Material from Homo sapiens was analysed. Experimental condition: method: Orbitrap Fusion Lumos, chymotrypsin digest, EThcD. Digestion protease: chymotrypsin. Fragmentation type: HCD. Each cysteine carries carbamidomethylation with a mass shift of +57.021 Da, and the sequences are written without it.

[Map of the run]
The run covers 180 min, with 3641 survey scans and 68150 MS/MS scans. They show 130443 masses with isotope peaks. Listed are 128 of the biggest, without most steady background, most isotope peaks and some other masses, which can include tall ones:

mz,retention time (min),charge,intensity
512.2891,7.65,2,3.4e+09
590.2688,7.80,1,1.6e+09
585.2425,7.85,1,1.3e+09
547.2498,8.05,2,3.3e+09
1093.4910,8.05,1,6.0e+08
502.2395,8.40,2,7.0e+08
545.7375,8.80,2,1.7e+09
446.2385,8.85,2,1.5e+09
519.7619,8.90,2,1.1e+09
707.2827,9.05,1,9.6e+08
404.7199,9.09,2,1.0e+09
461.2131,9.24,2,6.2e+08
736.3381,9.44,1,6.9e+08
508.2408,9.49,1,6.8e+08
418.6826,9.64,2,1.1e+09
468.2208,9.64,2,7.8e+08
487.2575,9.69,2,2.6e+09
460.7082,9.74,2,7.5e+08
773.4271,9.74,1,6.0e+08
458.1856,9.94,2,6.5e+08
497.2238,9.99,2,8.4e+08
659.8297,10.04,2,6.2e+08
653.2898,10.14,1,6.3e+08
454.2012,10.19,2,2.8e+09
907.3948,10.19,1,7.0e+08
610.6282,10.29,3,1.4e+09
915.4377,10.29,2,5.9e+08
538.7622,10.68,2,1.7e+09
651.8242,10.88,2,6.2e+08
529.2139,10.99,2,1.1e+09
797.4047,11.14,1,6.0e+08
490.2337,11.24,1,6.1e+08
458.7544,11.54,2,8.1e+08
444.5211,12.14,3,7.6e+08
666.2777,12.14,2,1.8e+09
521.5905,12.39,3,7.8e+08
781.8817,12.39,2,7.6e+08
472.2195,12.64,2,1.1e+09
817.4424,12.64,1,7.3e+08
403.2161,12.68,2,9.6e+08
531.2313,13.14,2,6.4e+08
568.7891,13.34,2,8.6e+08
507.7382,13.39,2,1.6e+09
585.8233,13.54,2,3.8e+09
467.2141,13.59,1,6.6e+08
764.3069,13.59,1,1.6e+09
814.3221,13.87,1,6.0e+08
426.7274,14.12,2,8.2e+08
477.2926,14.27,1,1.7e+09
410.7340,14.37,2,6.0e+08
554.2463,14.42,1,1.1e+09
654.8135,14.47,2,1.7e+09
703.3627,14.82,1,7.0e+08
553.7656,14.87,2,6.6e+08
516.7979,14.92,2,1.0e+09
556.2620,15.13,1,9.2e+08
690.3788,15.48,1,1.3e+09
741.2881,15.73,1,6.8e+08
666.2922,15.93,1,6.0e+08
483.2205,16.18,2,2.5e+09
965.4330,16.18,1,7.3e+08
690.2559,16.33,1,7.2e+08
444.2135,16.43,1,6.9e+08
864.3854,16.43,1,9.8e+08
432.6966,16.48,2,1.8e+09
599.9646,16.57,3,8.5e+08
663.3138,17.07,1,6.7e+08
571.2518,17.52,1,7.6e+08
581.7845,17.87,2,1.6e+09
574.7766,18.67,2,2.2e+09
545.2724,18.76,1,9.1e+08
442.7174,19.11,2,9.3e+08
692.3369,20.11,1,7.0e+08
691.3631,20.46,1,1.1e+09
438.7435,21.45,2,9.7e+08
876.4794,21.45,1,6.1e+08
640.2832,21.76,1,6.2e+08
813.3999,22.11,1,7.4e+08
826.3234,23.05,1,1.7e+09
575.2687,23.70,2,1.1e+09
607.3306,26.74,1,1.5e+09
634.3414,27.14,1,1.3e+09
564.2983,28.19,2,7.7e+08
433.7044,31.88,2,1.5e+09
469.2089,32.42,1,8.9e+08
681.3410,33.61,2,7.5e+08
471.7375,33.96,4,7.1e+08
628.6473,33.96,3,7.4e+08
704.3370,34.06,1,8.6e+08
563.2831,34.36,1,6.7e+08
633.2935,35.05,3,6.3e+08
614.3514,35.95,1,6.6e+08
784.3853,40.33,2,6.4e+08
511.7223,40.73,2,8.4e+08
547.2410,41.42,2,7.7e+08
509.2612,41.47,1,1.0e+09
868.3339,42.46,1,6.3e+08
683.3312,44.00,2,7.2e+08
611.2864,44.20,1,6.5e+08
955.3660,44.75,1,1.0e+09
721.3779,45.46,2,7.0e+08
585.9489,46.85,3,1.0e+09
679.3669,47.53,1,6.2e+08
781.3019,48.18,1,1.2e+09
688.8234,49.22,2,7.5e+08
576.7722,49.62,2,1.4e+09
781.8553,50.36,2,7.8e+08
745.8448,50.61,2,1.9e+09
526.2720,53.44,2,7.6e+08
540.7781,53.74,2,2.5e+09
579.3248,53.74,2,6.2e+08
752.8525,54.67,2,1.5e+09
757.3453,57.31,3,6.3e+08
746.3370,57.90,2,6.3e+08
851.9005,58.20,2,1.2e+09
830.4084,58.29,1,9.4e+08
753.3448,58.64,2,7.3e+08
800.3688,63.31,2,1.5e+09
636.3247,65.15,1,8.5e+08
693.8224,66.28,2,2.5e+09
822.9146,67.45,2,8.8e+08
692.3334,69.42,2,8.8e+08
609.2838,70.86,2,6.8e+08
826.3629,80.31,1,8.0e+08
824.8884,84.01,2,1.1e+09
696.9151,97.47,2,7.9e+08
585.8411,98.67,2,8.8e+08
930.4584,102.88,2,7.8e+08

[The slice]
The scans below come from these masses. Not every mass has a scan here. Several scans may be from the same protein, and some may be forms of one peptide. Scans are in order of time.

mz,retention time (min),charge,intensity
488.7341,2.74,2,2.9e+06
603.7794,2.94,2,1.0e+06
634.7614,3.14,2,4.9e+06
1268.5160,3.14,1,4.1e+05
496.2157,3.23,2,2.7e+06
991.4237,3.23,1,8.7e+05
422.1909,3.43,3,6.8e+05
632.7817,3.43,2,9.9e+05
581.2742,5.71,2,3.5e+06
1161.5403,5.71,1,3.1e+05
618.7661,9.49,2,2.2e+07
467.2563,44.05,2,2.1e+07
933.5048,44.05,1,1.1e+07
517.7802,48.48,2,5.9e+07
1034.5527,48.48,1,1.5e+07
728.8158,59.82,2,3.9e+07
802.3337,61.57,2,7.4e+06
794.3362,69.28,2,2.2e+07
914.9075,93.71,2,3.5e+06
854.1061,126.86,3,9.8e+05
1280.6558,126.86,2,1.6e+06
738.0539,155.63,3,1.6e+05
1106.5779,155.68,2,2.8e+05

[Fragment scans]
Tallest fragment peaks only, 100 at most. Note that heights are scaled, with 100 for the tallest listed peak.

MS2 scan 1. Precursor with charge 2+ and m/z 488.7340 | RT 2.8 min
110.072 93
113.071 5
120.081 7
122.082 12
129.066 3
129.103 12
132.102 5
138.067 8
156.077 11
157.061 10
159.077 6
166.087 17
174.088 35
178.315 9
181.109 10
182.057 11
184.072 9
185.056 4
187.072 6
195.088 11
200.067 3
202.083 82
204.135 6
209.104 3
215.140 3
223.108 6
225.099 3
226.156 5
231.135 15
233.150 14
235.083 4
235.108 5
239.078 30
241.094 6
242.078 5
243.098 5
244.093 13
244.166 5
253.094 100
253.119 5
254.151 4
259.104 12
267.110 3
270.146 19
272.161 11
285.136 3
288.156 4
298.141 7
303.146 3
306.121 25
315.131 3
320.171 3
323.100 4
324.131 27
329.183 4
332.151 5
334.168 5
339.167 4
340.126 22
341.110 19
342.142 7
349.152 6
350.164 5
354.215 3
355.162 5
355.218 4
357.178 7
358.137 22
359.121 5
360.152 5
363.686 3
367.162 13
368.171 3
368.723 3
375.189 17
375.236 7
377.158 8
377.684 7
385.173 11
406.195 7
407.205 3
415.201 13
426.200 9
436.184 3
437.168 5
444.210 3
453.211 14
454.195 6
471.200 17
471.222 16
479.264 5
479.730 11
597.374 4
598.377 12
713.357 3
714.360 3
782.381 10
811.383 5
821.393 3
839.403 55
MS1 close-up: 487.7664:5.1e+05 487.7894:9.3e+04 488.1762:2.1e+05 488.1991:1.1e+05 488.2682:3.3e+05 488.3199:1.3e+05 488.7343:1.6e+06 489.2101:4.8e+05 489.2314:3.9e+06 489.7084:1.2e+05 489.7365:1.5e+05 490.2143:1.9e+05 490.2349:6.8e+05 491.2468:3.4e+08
Ranked matches:
#1 HGSRQTSGF - fair
Ions assigned:
mz,ion
110.072,immonium H
120.081,immonium F
166.087,y(1)
195.088,b(2)
223.108,y(2)
334.168,b(6)++
377.684,b(7)++
406.195,b(8)++
479.730,parent-H2O++
782.381,y(7)
811.383,b(8)
821.393,y(8)-H2O
839.403,y(8)

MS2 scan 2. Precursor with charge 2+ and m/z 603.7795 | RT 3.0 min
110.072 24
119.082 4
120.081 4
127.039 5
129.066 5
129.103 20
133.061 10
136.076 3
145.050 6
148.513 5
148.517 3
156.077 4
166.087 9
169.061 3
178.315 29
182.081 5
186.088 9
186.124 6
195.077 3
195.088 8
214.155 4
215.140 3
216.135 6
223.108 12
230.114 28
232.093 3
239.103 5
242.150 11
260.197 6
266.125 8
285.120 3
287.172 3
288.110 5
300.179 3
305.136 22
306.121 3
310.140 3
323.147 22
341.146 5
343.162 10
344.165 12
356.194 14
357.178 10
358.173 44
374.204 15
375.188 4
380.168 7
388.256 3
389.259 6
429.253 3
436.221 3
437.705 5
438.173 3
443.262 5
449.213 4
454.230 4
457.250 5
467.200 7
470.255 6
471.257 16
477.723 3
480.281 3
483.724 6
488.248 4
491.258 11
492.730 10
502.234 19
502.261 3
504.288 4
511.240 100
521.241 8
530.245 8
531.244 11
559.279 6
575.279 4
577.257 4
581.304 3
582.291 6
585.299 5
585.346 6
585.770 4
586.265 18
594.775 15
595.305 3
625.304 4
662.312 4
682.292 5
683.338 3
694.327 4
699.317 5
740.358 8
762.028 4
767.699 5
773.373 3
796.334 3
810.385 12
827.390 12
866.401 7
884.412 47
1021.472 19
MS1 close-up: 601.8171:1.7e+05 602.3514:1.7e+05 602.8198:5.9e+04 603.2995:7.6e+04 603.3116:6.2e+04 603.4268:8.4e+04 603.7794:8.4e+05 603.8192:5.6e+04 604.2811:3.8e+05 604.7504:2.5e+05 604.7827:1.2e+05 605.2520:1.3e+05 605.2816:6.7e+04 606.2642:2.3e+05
Ranked matches:
#1 GQHGSGTGKSSGF - firm
Ions assigned:
mz,ion
110.072,immonium H
120.081,immonium F
166.087,y(1)
169.061,b(2)-NH3
186.088,b(2)
186.124,internal-GK
195.088,internal-HG
216.135,internal-KS
223.108,y(2)
232.093,internal-SSG
266.125,internal-QH
287.172,internal-TGK
305.136,b(3)-H2O
306.121,b(3)-NH3
310.140,y(3)
323.147,b(3)
374.204,internal-TGKS
380.168,b(4)
449.213,b(10)++
467.200,b(5)
483.724,b(11)-H2O++
492.730,b(11)++
502.234,y(11)-H2O++
511.240,y(11)++
521.241,b(12)++
582.291,y(6)
594.775,parent-H2O++
682.292,b(8)
683.338,y(7)
740.358,y(8)
810.385,b(9)
827.390,y(9)
866.401,y(10)-H2O
884.412,y(10)
1021.472,y(11)

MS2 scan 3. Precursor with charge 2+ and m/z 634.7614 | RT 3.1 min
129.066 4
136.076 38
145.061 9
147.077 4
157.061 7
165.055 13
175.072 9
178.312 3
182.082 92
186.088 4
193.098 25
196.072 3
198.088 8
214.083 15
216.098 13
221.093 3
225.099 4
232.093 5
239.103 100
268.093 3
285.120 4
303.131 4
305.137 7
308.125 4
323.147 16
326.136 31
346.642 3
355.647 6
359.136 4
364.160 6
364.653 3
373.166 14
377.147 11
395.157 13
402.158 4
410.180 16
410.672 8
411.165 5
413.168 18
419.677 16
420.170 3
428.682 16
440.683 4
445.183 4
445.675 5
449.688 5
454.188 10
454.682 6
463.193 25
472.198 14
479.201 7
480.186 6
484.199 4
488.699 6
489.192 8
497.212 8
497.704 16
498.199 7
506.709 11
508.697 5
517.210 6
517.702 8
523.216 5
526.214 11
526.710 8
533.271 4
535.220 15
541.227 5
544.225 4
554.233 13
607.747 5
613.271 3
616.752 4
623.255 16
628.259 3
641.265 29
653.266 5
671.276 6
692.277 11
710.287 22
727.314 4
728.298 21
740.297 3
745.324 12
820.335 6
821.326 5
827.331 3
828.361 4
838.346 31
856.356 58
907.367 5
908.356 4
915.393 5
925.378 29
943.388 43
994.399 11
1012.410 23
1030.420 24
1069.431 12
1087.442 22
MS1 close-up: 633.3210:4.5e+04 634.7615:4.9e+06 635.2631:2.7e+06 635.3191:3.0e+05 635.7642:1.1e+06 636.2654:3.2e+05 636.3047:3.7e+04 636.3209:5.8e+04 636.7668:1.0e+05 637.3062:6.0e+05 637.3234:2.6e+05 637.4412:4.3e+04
Ranked matches:
#1 GQHSSGSSQSSGY - firm
Ions assigned:
mz,ion
136.076,immonium Y
145.061,internal-SG
147.077,internal-SS-CO
157.061,internal-SS-H2O
175.072,internal-SS
182.082,y(1)
186.088,b(2)
198.088,internal-SQ-H2O
214.083,internal-SSG-H2O
216.098,internal-SQ
221.093,y(2)-H2O
225.099,internal-HS
232.093,internal-SSG
239.103,y(2)
285.120,internal-SSQ-H2O
303.131,internal-SSQ
305.137,b(3)-H2O
308.125,y(3)-H2O
323.147,b(3)
326.136,y(3)
355.647,b(8)-H2O++
364.653,b(8)++
395.157,y(4)-H2O
410.180,b(4)
413.168,y(4)
419.677,b(9)-H2O++
420.170,b(9)-NH3++
428.682,b(9)++
463.193,b(10)-H2O++
472.198,b(10)++
479.201,b(5)-H2O
480.186,b(5)-NH3
497.212,b(5)
506.709,b(11)-H2O++
523.216,y(5)-H2O
535.220,b(12)-H2O++
541.227,y(5)
544.225,b(12)++
554.233,b(6)
613.271,a(7)
623.255,b(7)-H2O
628.259,y(6)
641.265,b(7)
710.287,b(8)-H2O
728.298,b(8)
828.361,a(9)
838.346,b(9)-H2O
856.356,b(9)
915.393,a(10)
925.378,b(10)-H2O
943.388,b(10)
1012.410,b(11)-H2O
1030.420,b(11)
1069.431,b(12)-H2O
1087.442,b(12)

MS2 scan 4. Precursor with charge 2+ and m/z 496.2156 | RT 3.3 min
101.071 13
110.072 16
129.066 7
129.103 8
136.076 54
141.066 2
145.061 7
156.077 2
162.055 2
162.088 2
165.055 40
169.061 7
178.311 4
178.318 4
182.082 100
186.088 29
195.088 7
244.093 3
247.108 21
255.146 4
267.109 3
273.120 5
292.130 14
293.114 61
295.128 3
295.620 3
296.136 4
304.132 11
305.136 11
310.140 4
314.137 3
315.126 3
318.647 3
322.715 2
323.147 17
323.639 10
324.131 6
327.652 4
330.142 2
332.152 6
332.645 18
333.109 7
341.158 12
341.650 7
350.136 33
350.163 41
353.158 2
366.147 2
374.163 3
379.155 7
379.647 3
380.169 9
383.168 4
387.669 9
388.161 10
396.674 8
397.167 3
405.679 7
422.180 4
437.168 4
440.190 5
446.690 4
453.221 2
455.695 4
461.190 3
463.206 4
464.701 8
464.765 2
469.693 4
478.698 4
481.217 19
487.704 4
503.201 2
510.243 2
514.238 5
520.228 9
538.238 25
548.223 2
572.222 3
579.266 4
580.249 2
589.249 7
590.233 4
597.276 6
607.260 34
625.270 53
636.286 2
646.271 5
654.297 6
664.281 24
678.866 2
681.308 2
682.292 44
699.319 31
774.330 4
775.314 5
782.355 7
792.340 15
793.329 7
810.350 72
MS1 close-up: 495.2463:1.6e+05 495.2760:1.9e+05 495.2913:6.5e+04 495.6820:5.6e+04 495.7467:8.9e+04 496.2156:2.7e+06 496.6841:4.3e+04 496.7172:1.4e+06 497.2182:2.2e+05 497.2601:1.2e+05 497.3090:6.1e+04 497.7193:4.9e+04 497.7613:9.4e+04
Ranked matches:
#1 GQHGTGSGQY - firm
Ions assigned:
mz,ion
101.071,immonium Q
110.072,immonium H
136.076,immonium Y
145.061,internal-GS
169.061,b(2)-NH3
182.082,y(1)
186.088,b(2)
195.088,internal-HG
273.120,internal-SGQ
292.130,y(2)-H2O
293.114,y(2)-NH3
296.136,internal-HGT
304.132,b(7)-H2O++
305.136,b(3)-H2O
310.140,y(2)
323.147,b(3)
330.142,internal-GSGQ
332.645,b(8)-H2O++
341.650,b(8)++
350.136,y(3)-NH3
353.158,internal-HGTG
380.169,b(4)
396.674,b(9)-H2O++
397.167,b(9)-NH3++
405.679,b(9)++
437.168,y(4)-NH3
453.221,a(5)
463.206,b(5)-H2O
481.217,b(5)
487.704,parent-NH3++
510.243,a(6)
520.228,b(6)-H2O
538.238,b(6)
597.276,a(7)
607.260,b(7)-H2O
625.270,b(7)
654.297,a(8)
664.281,b(8)-H2O
682.292,b(8)
782.355,a(9)
792.340,b(9)-H2O
793.329,b(9)-NH3
810.350,b(9)

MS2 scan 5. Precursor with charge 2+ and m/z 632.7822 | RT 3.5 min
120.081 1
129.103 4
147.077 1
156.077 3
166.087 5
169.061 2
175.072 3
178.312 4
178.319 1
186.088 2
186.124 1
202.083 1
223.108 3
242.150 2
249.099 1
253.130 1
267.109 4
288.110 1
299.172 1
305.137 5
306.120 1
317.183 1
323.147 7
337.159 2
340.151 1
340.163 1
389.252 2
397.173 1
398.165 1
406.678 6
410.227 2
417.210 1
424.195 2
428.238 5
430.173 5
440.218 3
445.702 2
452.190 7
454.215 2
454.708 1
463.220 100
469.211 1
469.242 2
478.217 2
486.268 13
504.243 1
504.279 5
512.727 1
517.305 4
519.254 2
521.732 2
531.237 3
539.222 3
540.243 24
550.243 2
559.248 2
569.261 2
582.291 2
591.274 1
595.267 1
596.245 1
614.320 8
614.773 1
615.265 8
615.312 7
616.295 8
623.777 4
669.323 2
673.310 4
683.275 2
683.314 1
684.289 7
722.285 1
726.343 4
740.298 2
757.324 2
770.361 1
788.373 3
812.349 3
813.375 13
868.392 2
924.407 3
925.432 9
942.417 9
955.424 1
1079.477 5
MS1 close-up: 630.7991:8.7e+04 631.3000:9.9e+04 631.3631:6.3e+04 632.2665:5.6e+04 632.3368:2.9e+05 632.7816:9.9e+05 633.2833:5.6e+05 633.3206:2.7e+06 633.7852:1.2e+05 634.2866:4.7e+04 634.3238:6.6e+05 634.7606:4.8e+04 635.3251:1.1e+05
Ranked matches:
#1 GQHESGSGKSSGF - firm
Ions assigned:
mz,ion
120.081,immonium F
166.087,y(1)
169.061,b(2)-NH3
186.088,b(2)
202.083,internal-GSG
223.108,y(2)
305.137,b(3)-H2O
306.120,b(3)-NH3
323.147,b(3)
397.173,y(4)
424.195,a(4)
452.190,b(4)
469.211,b(10)-H2O++
478.217,b(10)++
512.727,b(11)-H2O++
521.732,b(11)++
531.237,y(11)-H2O++
539.222,b(5)
540.243,y(11)++
550.243,b(12)++
582.291,y(6)
595.267,y(12)-H2O++
596.245,b(6)
623.777,parent-H2O++
669.323,y(7)
683.275,b(7)
722.285,b(8)-H2O
726.343,y(8)
740.298,b(8)
813.375,y(9)
868.392,b(9)
924.407,y(10)-H2O
942.417,y(10)
955.424,b(10)
1079.477,y(11)

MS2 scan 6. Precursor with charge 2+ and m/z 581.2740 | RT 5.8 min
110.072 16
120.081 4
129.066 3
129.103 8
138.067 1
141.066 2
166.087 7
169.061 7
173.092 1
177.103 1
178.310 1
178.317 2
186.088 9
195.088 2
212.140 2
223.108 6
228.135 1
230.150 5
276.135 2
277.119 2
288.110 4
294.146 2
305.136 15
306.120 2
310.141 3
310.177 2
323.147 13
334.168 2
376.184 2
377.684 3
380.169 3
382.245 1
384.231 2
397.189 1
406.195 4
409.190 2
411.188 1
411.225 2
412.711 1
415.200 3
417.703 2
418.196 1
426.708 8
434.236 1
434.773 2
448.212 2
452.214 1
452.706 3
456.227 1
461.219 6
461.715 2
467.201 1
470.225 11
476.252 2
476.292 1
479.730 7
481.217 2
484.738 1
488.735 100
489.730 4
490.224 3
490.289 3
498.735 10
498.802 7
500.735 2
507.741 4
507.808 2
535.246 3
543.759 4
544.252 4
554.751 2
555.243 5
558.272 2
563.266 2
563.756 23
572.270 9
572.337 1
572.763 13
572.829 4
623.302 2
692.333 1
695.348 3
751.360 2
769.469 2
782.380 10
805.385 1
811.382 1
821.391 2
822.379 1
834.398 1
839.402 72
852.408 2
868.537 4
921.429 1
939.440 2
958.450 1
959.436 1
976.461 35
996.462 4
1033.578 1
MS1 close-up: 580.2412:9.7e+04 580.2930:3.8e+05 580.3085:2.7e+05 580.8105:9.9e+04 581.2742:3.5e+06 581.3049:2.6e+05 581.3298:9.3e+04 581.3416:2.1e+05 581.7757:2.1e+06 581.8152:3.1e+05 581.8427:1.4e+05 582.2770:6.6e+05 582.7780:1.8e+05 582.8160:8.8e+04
Ranked matches:
#1 GQHGSRQTSGF - firm
Ions assigned:
mz,ion
110.072,immonium H
120.081,immonium F
166.087,y(1)
169.061,b(2)-NH3
186.088,b(2)
195.088,internal-HG
223.108,y(2)
305.136,b(3)-H2O
306.120,b(3)-NH3
310.141,y(3)
323.147,b(3)
376.184,b(7)++
380.169,b(4)
411.188,y(4)
417.703,b(8)-H2O++
418.196,b(8)-NH3++
426.708,b(8)++
461.219,b(9)-H2O++
461.715,b(9)-NH3++
467.201,b(5)
470.225,b(9)++
479.730,y(9)-H2O++
488.735,y(9)++
489.730,b(10)-H2O++
490.224,b(10)-NH3++
498.735,b(10)++
543.759,y(10)-H2O++
544.252,y(10)-NH3++
572.270,parent-H2O++
572.763,parent-NH3++
623.302,b(6)
695.348,y(6)
751.360,b(7)
782.380,y(7)
821.391,y(8)-H2O
822.379,y(8)-NH3
834.398,b(8)-H2O
839.402,y(8)
852.408,b(8)
921.429,b(9)-H2O
939.440,b(9)
958.450,y(9)-H2O
959.436,y(9)-NH3
976.461,y(9)
996.462,b(10)

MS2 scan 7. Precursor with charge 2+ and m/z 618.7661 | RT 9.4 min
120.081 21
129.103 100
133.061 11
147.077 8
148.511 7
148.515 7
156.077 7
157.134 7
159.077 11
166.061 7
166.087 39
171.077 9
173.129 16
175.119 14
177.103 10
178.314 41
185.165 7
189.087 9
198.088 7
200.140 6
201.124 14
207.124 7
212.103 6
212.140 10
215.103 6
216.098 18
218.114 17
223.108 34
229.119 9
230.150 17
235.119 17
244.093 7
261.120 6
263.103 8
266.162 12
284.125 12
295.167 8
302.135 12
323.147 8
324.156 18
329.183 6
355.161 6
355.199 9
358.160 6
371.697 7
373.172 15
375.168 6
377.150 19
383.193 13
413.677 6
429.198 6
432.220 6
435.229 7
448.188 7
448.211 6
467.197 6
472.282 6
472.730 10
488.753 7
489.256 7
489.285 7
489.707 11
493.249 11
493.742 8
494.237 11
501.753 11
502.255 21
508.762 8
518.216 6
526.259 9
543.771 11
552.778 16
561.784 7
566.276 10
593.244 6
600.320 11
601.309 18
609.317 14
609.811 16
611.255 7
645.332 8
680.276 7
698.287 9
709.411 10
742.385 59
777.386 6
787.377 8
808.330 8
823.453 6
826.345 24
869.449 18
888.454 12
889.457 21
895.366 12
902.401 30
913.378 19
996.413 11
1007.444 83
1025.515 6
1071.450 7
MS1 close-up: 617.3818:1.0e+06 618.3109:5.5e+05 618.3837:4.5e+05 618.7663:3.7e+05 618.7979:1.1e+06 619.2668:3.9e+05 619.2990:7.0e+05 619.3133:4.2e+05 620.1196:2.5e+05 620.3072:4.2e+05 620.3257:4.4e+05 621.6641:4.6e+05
Ranked matches:
#1 GQHGSGSSQSTGF - firm
Ions assigned:
mz,ion
120.081,immonium F
166.087,y(1)
223.108,y(2)
323.147,b(3)
324.156,y(3)
413.677,b(9)++
448.188,b(10)-H2O++
467.197,b(5)
593.244,b(7)-H2O
611.255,b(7)
680.276,b(8)-H2O
698.287,b(8)
808.330,b(9)-H2O
826.345,b(9)
895.366,b(10)-H2O
913.378,b(10)
996.413,b(11)-H2O
1071.450,b(12)

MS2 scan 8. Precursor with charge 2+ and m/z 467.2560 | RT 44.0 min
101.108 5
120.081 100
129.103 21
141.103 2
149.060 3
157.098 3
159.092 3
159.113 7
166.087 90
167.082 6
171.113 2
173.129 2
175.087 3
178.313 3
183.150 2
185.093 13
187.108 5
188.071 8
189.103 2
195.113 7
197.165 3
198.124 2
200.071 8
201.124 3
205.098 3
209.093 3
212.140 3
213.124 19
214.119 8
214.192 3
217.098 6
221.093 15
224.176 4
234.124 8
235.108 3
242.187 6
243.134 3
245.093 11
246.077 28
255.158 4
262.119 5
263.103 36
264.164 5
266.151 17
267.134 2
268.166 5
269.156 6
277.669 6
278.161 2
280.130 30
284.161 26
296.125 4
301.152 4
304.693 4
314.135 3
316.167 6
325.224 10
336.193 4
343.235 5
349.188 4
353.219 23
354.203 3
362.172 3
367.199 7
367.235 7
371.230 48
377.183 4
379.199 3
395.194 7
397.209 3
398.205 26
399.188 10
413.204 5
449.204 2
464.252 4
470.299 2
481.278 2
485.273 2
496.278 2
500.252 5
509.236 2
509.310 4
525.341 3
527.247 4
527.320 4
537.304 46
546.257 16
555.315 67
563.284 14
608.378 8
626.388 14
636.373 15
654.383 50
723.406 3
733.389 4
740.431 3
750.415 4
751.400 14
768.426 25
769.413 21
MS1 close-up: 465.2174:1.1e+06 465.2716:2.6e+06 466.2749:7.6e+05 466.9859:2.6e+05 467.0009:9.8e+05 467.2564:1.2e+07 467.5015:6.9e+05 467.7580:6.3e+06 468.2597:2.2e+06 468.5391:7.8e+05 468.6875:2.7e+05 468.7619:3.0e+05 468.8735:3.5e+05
Ranked matches:
#1 KIEPSVNF - firm
Ions assigned:
mz,ion
101.108,a(1)
120.081,immonium F
157.098,internal-PS-CO
159.113,internal-SV-CO
166.087,y(1)
167.082,internal-PS-H2O
185.093,internal-PS
187.108,internal-SV
214.119,internal-VN
214.192,a(2)
224.176,b(2)-H2O
242.187,b(2)
243.134,internal-IE
262.119,y(2)-H2O
263.103,y(2)-NH3
266.151,internal-PSV-H2O
269.156,b(5)-H2O++
278.161,b(5)++
280.130,y(2)
284.161,internal-PSV
296.125,internal-EPS-H2O
301.152,internal-SVN
314.135,internal-EPS
343.235,a(3)
353.219,b(3)-H2O
354.203,b(3)-NH3
362.172,y(3)-NH3
371.230,b(3)
379.199,y(3)
398.205,internal-PSVN
413.204,internal-EPSV
449.204,y(4)-NH3
527.320,a(5)
537.304,b(5)-H2O
546.257,y(5)-NH3
555.315,b(5)
563.284,y(5)
626.388,a(6)
636.373,b(6)-H2O
654.383,b(6)
740.431,a(7)
750.415,b(7)-H2O
751.400,b(7)-NH3
768.426,b(7)

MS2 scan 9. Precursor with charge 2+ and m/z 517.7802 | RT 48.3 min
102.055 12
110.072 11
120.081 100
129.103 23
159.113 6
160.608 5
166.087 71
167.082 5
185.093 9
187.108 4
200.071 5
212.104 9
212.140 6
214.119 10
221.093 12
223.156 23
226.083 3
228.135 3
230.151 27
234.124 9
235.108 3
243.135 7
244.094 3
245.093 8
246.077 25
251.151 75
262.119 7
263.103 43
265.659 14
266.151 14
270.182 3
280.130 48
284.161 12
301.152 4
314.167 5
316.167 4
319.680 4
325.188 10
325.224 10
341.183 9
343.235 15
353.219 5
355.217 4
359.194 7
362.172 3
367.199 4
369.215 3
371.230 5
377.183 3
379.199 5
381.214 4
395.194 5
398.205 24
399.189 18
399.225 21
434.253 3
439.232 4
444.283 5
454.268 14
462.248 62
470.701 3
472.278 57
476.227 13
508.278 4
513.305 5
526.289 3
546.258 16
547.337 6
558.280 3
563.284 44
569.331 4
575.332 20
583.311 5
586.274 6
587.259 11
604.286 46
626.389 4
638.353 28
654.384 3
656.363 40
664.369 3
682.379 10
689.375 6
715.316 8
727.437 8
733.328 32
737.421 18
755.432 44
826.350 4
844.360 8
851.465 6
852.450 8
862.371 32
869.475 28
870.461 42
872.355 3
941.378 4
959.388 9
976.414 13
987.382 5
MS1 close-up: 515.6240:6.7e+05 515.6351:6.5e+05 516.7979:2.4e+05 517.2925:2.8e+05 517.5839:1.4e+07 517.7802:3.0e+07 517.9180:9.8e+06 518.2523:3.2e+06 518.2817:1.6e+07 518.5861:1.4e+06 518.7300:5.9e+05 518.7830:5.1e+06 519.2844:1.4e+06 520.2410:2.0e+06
Compared with scan 8, the neutral mass is about 101.05 Da heavier. Recurring here: that scan's y(1), y(2), y(3) and y(5). Moved by the same mass: that scan's b(2) to 343.235 (b(3) here), b(3) to 472.278 (b(4) here), b(5) to 656.363 (b(6) here), b(6) to 755.432 (b(7) here), b(7) to 869.475 (b(8) here).
Ranked matches:
#1 TKIEPSVNF - firm
Ions assigned:
mz,ion
102.055,immonium E
120.081,immonium F
159.113,internal-SV-CO
166.087,y(1)
167.082,internal-PS-H2O
185.093,internal-PS
187.108,internal-SV
212.140,b(2)-H2O
214.119,internal-VN
230.151,b(2)
243.135,internal-IE
262.119,y(2)-H2O
263.103,y(2)-NH3
266.151,internal-PSV-H2O
280.130,y(2)
284.161,internal-PSV
301.152,internal-SVN
319.680,b(6)-H2O++
325.224,b(3)-H2O
343.235,b(3)
353.219,internal-KIE-H2O
362.172,y(3)-NH3
369.215,b(7)-H2O++
371.230,internal-KIE
379.199,y(3)
398.205,internal-PSVN
444.283,a(4)
454.268,b(4)-H2O
472.278,b(4)
546.258,y(5)-NH3
563.284,y(5)
569.331,b(5)
638.353,b(6)-H2O
656.363,b(6)
727.437,a(7)
737.421,b(7)-H2O
755.432,b(7)
851.465,b(8)-H2O
852.450,b(8)-NH3
869.475,b(8)

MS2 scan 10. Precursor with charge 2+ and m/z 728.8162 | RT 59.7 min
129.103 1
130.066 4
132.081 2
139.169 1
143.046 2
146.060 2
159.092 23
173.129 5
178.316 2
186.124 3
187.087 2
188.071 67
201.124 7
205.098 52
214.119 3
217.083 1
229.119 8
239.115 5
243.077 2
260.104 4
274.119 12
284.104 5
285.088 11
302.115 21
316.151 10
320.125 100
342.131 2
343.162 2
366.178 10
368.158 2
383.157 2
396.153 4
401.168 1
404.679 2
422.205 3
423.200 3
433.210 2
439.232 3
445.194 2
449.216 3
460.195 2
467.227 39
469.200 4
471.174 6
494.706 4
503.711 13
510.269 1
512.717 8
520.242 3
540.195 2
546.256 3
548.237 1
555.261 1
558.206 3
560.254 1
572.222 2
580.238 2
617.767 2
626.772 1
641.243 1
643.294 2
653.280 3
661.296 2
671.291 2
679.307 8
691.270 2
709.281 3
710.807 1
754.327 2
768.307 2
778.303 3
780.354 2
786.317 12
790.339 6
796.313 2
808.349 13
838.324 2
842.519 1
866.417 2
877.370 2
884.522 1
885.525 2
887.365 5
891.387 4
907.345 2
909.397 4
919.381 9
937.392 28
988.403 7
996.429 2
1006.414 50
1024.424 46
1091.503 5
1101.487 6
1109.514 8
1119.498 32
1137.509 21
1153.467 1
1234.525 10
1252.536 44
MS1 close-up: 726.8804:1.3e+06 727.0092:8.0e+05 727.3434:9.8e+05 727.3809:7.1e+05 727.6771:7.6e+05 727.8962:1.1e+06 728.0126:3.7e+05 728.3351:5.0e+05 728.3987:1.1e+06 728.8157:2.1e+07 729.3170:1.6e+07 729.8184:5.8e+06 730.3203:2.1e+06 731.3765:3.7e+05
Ranked matches:
#1 VEHTPDEESIDW - firm
Ions assigned:
mz,ion
159.092,immonium W
187.087,y(1)-H2O
201.124,a(2)
205.098,y(1)
217.083,internal-ES
229.119,b(2)
239.115,internal-HT
302.115,y(2)-H2O
316.151,internal-SID
320.125,y(2)
342.131,internal-PDE
366.178,b(3)
368.158,internal-EHT
404.679,b(7)++
433.210,y(3)
439.232,a(4)
445.194,internal-ESID
449.216,b(4)-H2O
460.195,b(8)-H2O++
467.227,b(4)
469.200,b(8)++
471.174,internal-PDEE
503.711,b(9)-H2O++
512.717,b(9)++
520.242,y(4)
558.206,internal-PDEES
560.254,b(10)-H2O++
617.767,b(11)-H2O++
626.772,b(11)++
661.296,b(6)-H2O
671.291,internal-PDEESI
679.307,b(6)
780.354,a(7)
790.339,b(7)-H2O
808.349,b(7)
909.397,a(8)
919.381,b(8)-H2O
937.392,b(8)
996.429,a(9)
1006.414,b(9)-H2O
1024.424,b(9)
1109.514,a(10)
1119.498,b(10)-H2O
1137.509,b(10)
1234.525,b(11)-H2O
1252.536,b(11)

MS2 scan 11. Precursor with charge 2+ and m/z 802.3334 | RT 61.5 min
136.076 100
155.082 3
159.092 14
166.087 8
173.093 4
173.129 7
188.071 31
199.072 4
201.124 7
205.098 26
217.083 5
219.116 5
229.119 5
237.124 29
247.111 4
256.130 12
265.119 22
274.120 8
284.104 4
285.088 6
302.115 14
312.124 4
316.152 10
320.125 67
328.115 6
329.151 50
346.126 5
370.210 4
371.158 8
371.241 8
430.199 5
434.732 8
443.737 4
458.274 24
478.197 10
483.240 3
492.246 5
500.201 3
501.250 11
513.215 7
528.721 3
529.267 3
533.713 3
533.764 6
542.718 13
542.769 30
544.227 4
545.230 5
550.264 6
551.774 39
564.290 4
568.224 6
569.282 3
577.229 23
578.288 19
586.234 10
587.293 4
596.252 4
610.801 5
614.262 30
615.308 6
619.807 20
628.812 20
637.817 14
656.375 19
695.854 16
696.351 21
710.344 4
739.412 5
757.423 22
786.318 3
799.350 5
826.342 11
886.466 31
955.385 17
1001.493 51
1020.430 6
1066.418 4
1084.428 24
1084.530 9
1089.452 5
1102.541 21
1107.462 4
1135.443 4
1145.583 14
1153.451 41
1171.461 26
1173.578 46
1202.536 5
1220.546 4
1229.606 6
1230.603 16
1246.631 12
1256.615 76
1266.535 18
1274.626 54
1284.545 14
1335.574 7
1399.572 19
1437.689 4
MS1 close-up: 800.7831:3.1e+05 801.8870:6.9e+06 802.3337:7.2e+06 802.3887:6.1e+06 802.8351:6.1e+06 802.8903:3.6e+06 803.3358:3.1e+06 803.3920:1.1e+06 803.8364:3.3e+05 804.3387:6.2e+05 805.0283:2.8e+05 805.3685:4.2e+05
Against scan 10, this peptide measures about 147.03 Da heavier. The peaks in common include scan 10's y(1) and y(2). Shifted by that mass, divided by the ion's charge: that scan's b(3) to 513.215 (b(4) here), b(4) to 614.262 (b(5) here), b(6) to 826.342 (b(7) here), b(7) to 955.385 (b(8) here), b(7)++ to 478.197 (b(8)++ here).
Ranked matches:
#1 M[Oxidation]VEHTPDEESIDW - firm
Ions assigned:
mz,ion
159.092,immonium W
205.098,y(1)
219.116,a(2)
247.111,b(2)
302.115,y(2)-H2O
316.152,internal-SID
320.125,y(2)
328.115,internal-EES-H2O
346.126,internal-EES
478.197,b(8)++
513.215,b(4)
533.713,b(9)-H2O++
542.718,b(9)++
550.264,b(5)-CH4SO
577.229,b(10)-H2O++
586.234,b(10)++
596.252,b(5)-H2O
614.262,b(5)
826.342,b(7)
955.385,b(8)
1020.430,b(9)-CH4SO
1066.418,b(9)-H2O
1084.428,b(9)
1107.462,b(10)-CH4SO
1153.451,b(10)-H2O
1171.461,b(10)
1220.546,b(11)-CH4SO
1266.535,b(11)-H2O
1284.545,b(11)
1335.574,b(12)-CH4SO
1399.572,b(12)

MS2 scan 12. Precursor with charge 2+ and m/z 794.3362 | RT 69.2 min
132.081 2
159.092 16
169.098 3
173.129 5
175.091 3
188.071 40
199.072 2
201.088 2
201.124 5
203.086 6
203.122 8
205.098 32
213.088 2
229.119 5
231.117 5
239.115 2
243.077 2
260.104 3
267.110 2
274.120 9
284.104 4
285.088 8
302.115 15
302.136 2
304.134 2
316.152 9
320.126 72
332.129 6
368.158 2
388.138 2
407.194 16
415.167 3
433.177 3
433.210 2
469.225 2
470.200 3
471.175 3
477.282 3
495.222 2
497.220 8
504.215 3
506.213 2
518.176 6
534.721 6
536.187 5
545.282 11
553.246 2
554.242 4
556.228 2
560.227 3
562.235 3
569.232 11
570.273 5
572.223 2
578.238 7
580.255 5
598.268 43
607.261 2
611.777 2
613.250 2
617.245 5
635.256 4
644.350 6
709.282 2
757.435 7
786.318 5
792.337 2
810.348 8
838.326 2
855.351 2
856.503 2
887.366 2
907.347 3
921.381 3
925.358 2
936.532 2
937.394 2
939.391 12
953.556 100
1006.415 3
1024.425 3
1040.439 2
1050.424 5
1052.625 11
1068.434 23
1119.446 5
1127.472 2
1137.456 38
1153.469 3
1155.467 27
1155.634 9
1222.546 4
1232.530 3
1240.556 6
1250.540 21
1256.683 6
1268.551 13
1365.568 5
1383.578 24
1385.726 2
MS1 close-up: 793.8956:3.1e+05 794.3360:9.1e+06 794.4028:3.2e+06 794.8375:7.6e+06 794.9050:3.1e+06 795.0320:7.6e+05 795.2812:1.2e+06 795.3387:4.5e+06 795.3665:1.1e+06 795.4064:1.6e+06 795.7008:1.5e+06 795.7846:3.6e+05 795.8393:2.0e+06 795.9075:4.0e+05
Compared with scan 11, the neutral mass is about 15.99 Da lighter. The peaks in common include scan 11's y(1) and y(2). Shifted by that mass: scan 11's b(2) to 231.117, b(4) to 497.220, b(5) to 598.268, b(7) to 810.348, b(8) to 939.391.
Ranked matches:
#1 MVEHTPDEESIDW - firm
Ions assigned:
mz,ion
159.092,immonium W
173.129,internal-SI-CO
201.124,internal-SI
203.122,a(2)
205.098,y(1)
213.088,internal-PD
229.119,internal-VE
231.117,b(2)
239.115,internal-HT
267.110,internal-EH
302.115,y(2)-H2O
316.152,internal-SID
320.126,y(2)
368.158,internal-EHT
433.210,y(3)
469.225,a(4)
470.200,b(8)++
471.175,internal-PDEE
497.220,b(4)
534.721,b(9)++
569.232,b(10)-H2O++
570.273,a(5)
578.238,b(10)++
580.255,b(5)-H2O
598.268,b(5)
792.337,b(7)-H2O
810.348,b(7)
921.381,b(8)-H2O
939.391,b(8)
1040.439,a(9)
1050.424,b(9)-H2O
1068.434,b(9)
1127.472,a(10)
1137.456,b(10)-H2O
1155.467,b(10)
1240.556,a(11)
1250.540,b(11)-H2O
1268.551,b(11)
1365.568,b(12)-H2O
1383.578,b(12)

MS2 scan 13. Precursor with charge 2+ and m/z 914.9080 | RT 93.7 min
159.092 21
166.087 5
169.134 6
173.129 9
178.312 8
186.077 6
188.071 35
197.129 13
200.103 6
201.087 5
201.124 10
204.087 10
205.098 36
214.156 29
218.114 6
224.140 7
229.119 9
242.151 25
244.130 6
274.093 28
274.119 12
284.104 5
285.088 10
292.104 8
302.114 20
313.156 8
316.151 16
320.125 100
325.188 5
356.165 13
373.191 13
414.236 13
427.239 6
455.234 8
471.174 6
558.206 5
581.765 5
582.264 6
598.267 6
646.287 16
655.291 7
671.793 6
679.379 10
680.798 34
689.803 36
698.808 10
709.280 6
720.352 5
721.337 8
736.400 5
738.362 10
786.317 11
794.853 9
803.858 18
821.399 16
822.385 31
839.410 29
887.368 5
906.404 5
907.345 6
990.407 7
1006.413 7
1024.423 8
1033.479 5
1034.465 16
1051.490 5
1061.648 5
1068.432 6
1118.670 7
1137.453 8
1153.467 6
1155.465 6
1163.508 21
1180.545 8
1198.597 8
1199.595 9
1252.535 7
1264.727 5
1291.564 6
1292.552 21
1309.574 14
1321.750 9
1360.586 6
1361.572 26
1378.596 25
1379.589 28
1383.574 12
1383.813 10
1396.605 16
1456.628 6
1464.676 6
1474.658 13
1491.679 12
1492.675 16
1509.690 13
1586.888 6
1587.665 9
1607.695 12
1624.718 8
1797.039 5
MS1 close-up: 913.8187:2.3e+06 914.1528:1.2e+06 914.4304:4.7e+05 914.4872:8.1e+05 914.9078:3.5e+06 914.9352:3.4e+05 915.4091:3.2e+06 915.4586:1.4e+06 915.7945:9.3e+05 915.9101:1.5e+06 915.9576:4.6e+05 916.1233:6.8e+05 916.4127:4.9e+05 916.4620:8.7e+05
Relative to scan 12, this peptide measures about 241.14 Da heavier. The peaks in common include scan 12's y(1) and y(2). Shifted by that mass, divided by the ion's charge: that scan's b(4) to 738.362 (b(6) here), b(5) to 839.410 (b(7) here), b(7) to 1051.490 (b(9) here), b(9) to 1309.574 (b(11) here), b(9)++ to 655.291 (b(11)++ here).
Ranked matches:
#1 QLMVEHTPDEESIDW - firm
Ions assigned:
mz,ion
159.092,immonium W
173.129,internal-SI-CO
201.124,internal-SI
205.098,y(1)
214.156,a(2)
224.140,b(2)-H2O
229.119,internal-VE
242.151,b(2)
302.114,y(2)-H2O
316.151,internal-SID
320.125,y(2)
356.165,b(3)-NH3
373.191,b(3)
455.234,b(4)-NH3
471.174,internal-PDEE
558.206,internal-PDEES
581.765,b(10)-H2O++
582.264,b(10)-H2O++ M+1
646.287,b(11)-H2O++
655.291,b(11)++
689.803,b(12)-H2O++
698.808,b(12)++
720.352,b(6)-H2O
721.337,b(6)-NH3
738.362,b(6)
803.858,b(14)-H2O++
821.399,b(7)-H2O
822.385,b(7)-NH3
839.410,b(7)
990.407,y(8)
1033.479,b(9)-H2O
1034.465,b(9)-NH3
1051.490,b(9)
1163.508,b(10)-NH3
1291.564,b(11)-H2O
1292.552,b(11)-NH3
1309.574,b(11)
1378.596,b(12)-H2O
1379.589,b(12)-NH3
1396.605,b(12)
1456.628,y(12)
1491.679,b(13)-H2O
1492.675,b(13)-NH3
1509.690,b(13)
1587.665,y(13)
1607.695,b(14)-NH3
1624.718,b(14)

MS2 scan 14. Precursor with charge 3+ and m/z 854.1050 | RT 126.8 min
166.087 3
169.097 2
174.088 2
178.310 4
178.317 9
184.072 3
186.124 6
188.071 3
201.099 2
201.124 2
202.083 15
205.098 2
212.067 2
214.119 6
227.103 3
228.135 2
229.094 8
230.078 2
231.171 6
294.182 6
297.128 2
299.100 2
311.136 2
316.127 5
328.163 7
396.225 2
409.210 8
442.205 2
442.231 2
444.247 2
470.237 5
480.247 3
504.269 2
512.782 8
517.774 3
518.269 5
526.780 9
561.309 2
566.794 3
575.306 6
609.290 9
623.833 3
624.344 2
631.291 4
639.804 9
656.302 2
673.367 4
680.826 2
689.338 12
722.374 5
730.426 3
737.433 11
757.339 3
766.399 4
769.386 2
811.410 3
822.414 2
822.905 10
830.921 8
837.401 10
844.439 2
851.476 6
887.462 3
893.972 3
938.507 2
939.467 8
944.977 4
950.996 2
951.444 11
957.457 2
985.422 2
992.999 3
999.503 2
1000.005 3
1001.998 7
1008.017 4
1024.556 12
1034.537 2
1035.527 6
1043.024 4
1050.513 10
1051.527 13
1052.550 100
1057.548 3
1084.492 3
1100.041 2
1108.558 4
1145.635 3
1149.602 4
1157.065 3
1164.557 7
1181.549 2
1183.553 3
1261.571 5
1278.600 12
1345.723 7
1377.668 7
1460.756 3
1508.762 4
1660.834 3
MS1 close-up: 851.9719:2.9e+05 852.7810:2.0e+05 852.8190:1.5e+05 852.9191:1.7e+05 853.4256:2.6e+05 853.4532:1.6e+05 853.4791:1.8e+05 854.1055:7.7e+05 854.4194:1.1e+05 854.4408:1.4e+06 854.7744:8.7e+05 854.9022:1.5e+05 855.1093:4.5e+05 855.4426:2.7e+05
Ranked matches:
#1 NSNPELRQLPPVDAELDNVNNVL - firm
Ions assigned:
mz,ion
174.088,a(2)
184.072,b(2)-H2O
186.124,internal-NV-CO
201.099,internal-NN-CO
202.083,b(2)
214.119,internal-NV
227.103,internal-PE
229.094,internal-NN
230.078,internal-DN
231.171,y(2)
294.182,internal-PPV
299.100,b(3)-NH3
316.127,b(3)
328.163,internal-NVN
409.210,internal-PPVD
442.205,internal-NVNN
442.231,y(4)-NH3
470.237,b(8)++
480.247,internal-PPVDA
517.774,b(9)-H2O++
518.269,b(9)-NH3++
526.780,b(9)++
566.794,b(10)-NH3++
575.306,b(10)++
609.290,internal-PPVDAE
623.833,b(11)++
624.344,internal-PELRQ
673.367,b(12)++
722.374,b(13)-NH3++
737.433,internal-PELRQL
766.399,b(14)++
769.386,y(7)-H2O
811.410,b(7)
822.414,b(15)-NH3++
830.921,b(15)++
887.462,b(16)++
939.467,b(8)
944.977,b(17)++
992.999,b(18)-H2O++
1001.998,b(18)++
1024.556,a(9)
1034.537,b(9)-H2O
1035.527,b(9)-NH3
1043.024,b(19)-NH3++
1051.527,b(19)++
1052.550,b(9)
1100.041,b(20)-NH3++
1108.558,b(20)++
1149.602,b(10)
1157.065,b(21)-NH3++
1345.723,b(12)
1460.756,b(13)
1508.762,y(14)
1660.834,b(15)

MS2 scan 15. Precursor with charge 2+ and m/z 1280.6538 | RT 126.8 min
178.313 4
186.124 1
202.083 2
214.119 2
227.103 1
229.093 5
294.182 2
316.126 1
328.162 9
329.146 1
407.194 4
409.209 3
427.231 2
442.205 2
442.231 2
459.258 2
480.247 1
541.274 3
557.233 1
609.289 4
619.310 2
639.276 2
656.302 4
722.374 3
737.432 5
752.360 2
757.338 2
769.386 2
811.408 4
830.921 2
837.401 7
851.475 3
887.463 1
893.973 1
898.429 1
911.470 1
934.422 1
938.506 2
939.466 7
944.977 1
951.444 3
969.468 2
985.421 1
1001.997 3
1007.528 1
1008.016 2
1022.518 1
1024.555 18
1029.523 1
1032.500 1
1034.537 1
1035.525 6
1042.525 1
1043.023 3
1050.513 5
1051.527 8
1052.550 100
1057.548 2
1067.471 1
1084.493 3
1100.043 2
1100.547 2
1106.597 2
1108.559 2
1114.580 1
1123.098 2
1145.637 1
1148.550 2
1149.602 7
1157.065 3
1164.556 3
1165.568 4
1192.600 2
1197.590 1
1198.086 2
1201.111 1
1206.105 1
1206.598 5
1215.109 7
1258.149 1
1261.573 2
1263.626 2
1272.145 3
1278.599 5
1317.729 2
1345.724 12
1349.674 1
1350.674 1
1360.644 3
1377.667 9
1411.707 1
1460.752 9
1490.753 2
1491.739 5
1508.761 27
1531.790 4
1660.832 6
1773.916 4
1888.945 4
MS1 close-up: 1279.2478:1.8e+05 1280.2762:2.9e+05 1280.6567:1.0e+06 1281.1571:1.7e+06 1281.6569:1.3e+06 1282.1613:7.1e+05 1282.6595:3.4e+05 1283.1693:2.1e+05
Same neutral mass as scan 14, at another charge and at about the same time. Recurring here: that scan's b(15), b(15)++, b(16)++, b(17)++, b(18)++, b(19)++, b(20)++ and y(14).
Ranked matches:
#1 NSNPELRQLPPVDAELDNVNNVL - firm
Ions assigned:
mz,ion
186.124,internal-NV-CO
202.083,b(2)
214.119,internal-NV
227.103,internal-PE
229.093,internal-NN
294.182,internal-PPV
316.126,b(3)
328.162,internal-NVN
329.146,internal-DNV
409.209,internal-PPVD
427.231,internal-VNNV
442.205,internal-NVNN
442.231,y(4)-NH3
459.258,y(4)
480.247,internal-PPVDA
609.289,internal-PPVDAE
722.374,b(13)-NH3++
737.432,internal-PELRQL
769.386,y(7)-H2O
811.408,b(7)
830.921,b(15)++
887.463,b(16)++
911.470,a(8)
939.466,b(8)
944.977,b(17)++
1001.997,b(18)++
1024.555,a(9)
1029.523,y(9)
1034.537,b(9)-H2O
1035.525,b(9)-NH3
1042.525,b(19)-H2O++
1043.023,b(19)-NH3++
1051.527,b(19)++
1052.550,b(9)
1100.043,b(20)-NH3++
1100.547,b(20)-NH3++ M+1
1108.559,b(20)++
1114.580,y(20)-NH3++
1123.098,y(20)++
1149.602,b(10)
1157.065,b(21)-NH3++
1165.568,b(21)++
1206.105,b(22)-H2O++
1206.598,b(22)-NH3++
1215.109,b(22)++
1272.145,parent-NH3++
1317.729,a(12)
1345.724,b(12)
1411.707,y(13)
1460.752,b(13)
1490.753,y(14)-H2O
1491.739,y(14)-NH3
1508.761,y(14)
1531.790,b(14)
1660.832,b(15)
1773.916,b(16)
1888.945,b(17)

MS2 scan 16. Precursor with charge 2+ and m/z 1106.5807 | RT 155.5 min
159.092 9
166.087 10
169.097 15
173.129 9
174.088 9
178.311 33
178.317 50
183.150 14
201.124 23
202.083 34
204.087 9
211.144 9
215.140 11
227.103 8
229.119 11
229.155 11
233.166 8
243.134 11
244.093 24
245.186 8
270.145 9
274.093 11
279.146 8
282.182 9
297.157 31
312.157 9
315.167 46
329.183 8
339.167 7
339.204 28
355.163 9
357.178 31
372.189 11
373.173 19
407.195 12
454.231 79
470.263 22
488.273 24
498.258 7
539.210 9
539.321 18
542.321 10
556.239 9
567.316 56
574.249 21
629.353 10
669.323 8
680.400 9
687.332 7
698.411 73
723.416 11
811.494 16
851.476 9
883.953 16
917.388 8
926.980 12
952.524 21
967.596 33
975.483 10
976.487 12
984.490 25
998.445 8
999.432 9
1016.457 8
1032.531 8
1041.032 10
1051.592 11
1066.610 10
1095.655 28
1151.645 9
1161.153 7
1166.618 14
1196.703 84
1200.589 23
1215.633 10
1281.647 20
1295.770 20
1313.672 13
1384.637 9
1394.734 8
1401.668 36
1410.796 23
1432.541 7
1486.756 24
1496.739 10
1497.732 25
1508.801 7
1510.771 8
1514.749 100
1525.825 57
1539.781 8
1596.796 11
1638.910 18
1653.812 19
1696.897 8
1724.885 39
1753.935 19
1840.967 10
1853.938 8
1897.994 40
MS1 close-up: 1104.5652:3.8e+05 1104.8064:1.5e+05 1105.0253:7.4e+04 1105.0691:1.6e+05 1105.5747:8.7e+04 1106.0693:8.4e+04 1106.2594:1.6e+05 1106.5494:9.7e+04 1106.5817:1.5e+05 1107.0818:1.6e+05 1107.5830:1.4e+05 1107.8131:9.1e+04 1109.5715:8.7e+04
Ranked matches:
#1 NSIGSDIDN[Deamidated]VTQRLPIQDIL - firm
Ions assigned:
mz,ion
173.129,internal-SI-CO
174.088,a(2)
183.150,internal-LP-CO
201.124,internal-SI
202.083,b(2)
211.144,internal-LP
229.119,internal-DI
244.093,internal-QD
245.186,y(2)
297.157,b(3)-H2O
315.167,b(3)
329.183,internal-VTQ
339.204,internal-PIQ
355.163,b(4)-NH3
357.178,internal-IQD
372.189,b(4)
373.173,internal-IGSD
454.231,internal-PIQD
470.263,y(4)-H2O
488.273,y(4)
556.239,b(6)-H2O
567.316,internal-PIQDI
574.249,b(6)
669.323,b(7)-H2O
680.400,y(6)-H2O
687.332,b(7)
698.411,y(6)
811.494,y(7)
917.388,b(9)
926.980,b(17)++
967.596,y(8)
975.483,b(18)-H2O++
984.490,b(18)++
998.445,b(10)-H2O
999.432,b(10)-NH3
1016.457,b(10)
1041.032,b(19)++
1095.655,y(9)
1196.703,y(10)
1295.770,y(11)
1384.637,b(13)-NH3
1401.668,b(13)
1410.796,y(12)
1486.756,a(14)
1496.739,b(14)-H2O
1497.732,b(14)-NH3
1508.801,y(13)-NH3
1514.749,b(14)
1525.825,y(13)
1638.910,y(14)
1696.897,a(16)
1724.885,b(16)
1753.935,y(15)
1840.967,y(16)
1897.994,y(17)

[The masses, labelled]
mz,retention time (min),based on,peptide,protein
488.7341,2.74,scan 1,HGSRQTSGF (uncertain),"FLG2, a contaminant, if the peptide is right"
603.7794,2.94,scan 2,GQHGSGTGKSSGF,"FLG2, a contaminant"
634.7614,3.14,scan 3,GQHSSGSSQSSGY,"FLG2, a contaminant"
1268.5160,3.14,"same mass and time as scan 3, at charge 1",GQHSSGSSQSSGY,"FLG2, a contaminant"
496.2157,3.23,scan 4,GQHGTGSGQY,"FLG2, a contaminant"
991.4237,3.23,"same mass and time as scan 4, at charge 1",GQHGTGSGQY,"FLG2, a contaminant"
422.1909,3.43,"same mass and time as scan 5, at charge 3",GQHESGSGKSSGF,"FLG2, a contaminant"
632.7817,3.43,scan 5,GQHESGSGKSSGF,"FLG2, a contaminant"
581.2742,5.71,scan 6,GQHGSRQTSGF,"FLG2, a contaminant"
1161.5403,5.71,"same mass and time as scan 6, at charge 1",GQHGSRQTSGF,"FLG2, a contaminant"
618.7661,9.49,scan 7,GQHGSGSSQSTGF,"FLG2, a contaminant"
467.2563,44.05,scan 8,KIEPSVNF,LMAN2
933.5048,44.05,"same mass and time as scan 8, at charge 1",KIEPSVNF,LMAN2
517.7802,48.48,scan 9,TKIEPSVNF,LMAN2
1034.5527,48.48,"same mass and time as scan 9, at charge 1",TKIEPSVNF,LMAN2
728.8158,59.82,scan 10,VEHTPDEESIDW,LMAN2
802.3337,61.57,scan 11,M[Oxidation]VEHTPDEESIDW,LMAN2
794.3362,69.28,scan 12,MVEHTPDEESIDW,LMAN2
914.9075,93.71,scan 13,QLMVEHTPDEESIDW,LMAN2
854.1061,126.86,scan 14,NSNPELRQLPPVDAELDNVNNVL,PROM1
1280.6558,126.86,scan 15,NSNPELRQLPPVDAELDNVNNVL,PROM1
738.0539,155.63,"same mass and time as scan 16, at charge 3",NSIGSDIDN[Deamidated]VTQRLPIQDIL,PROM1
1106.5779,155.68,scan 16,NSIGSDIDN[Deamidated]VTQRLPIQDIL,PROM1

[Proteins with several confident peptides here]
- Scans 2, 3, 4, 5, 6 and 7: 6 peptides of Filaggrin-2 (FLG2, Q5D862), a common contaminant. These scans cover residues 619-655, 898-907, 975-987 and 1129-1141 of its 2391 residues. Scan 1 may belong here too.
- Scans 8, 9, 10, 11, 12 and 13: 5 peptides of Vesicular integral-membrane protein VIP36 (LMAN2, Q12907). These scans cover residues 275-298 of its 356 residues.
- Scans 14, 15 and 16: 2 peptides of Prominin-1 (PROM1, O43490). These scans cover residues 327-349 and 387-406 of its 865 residues.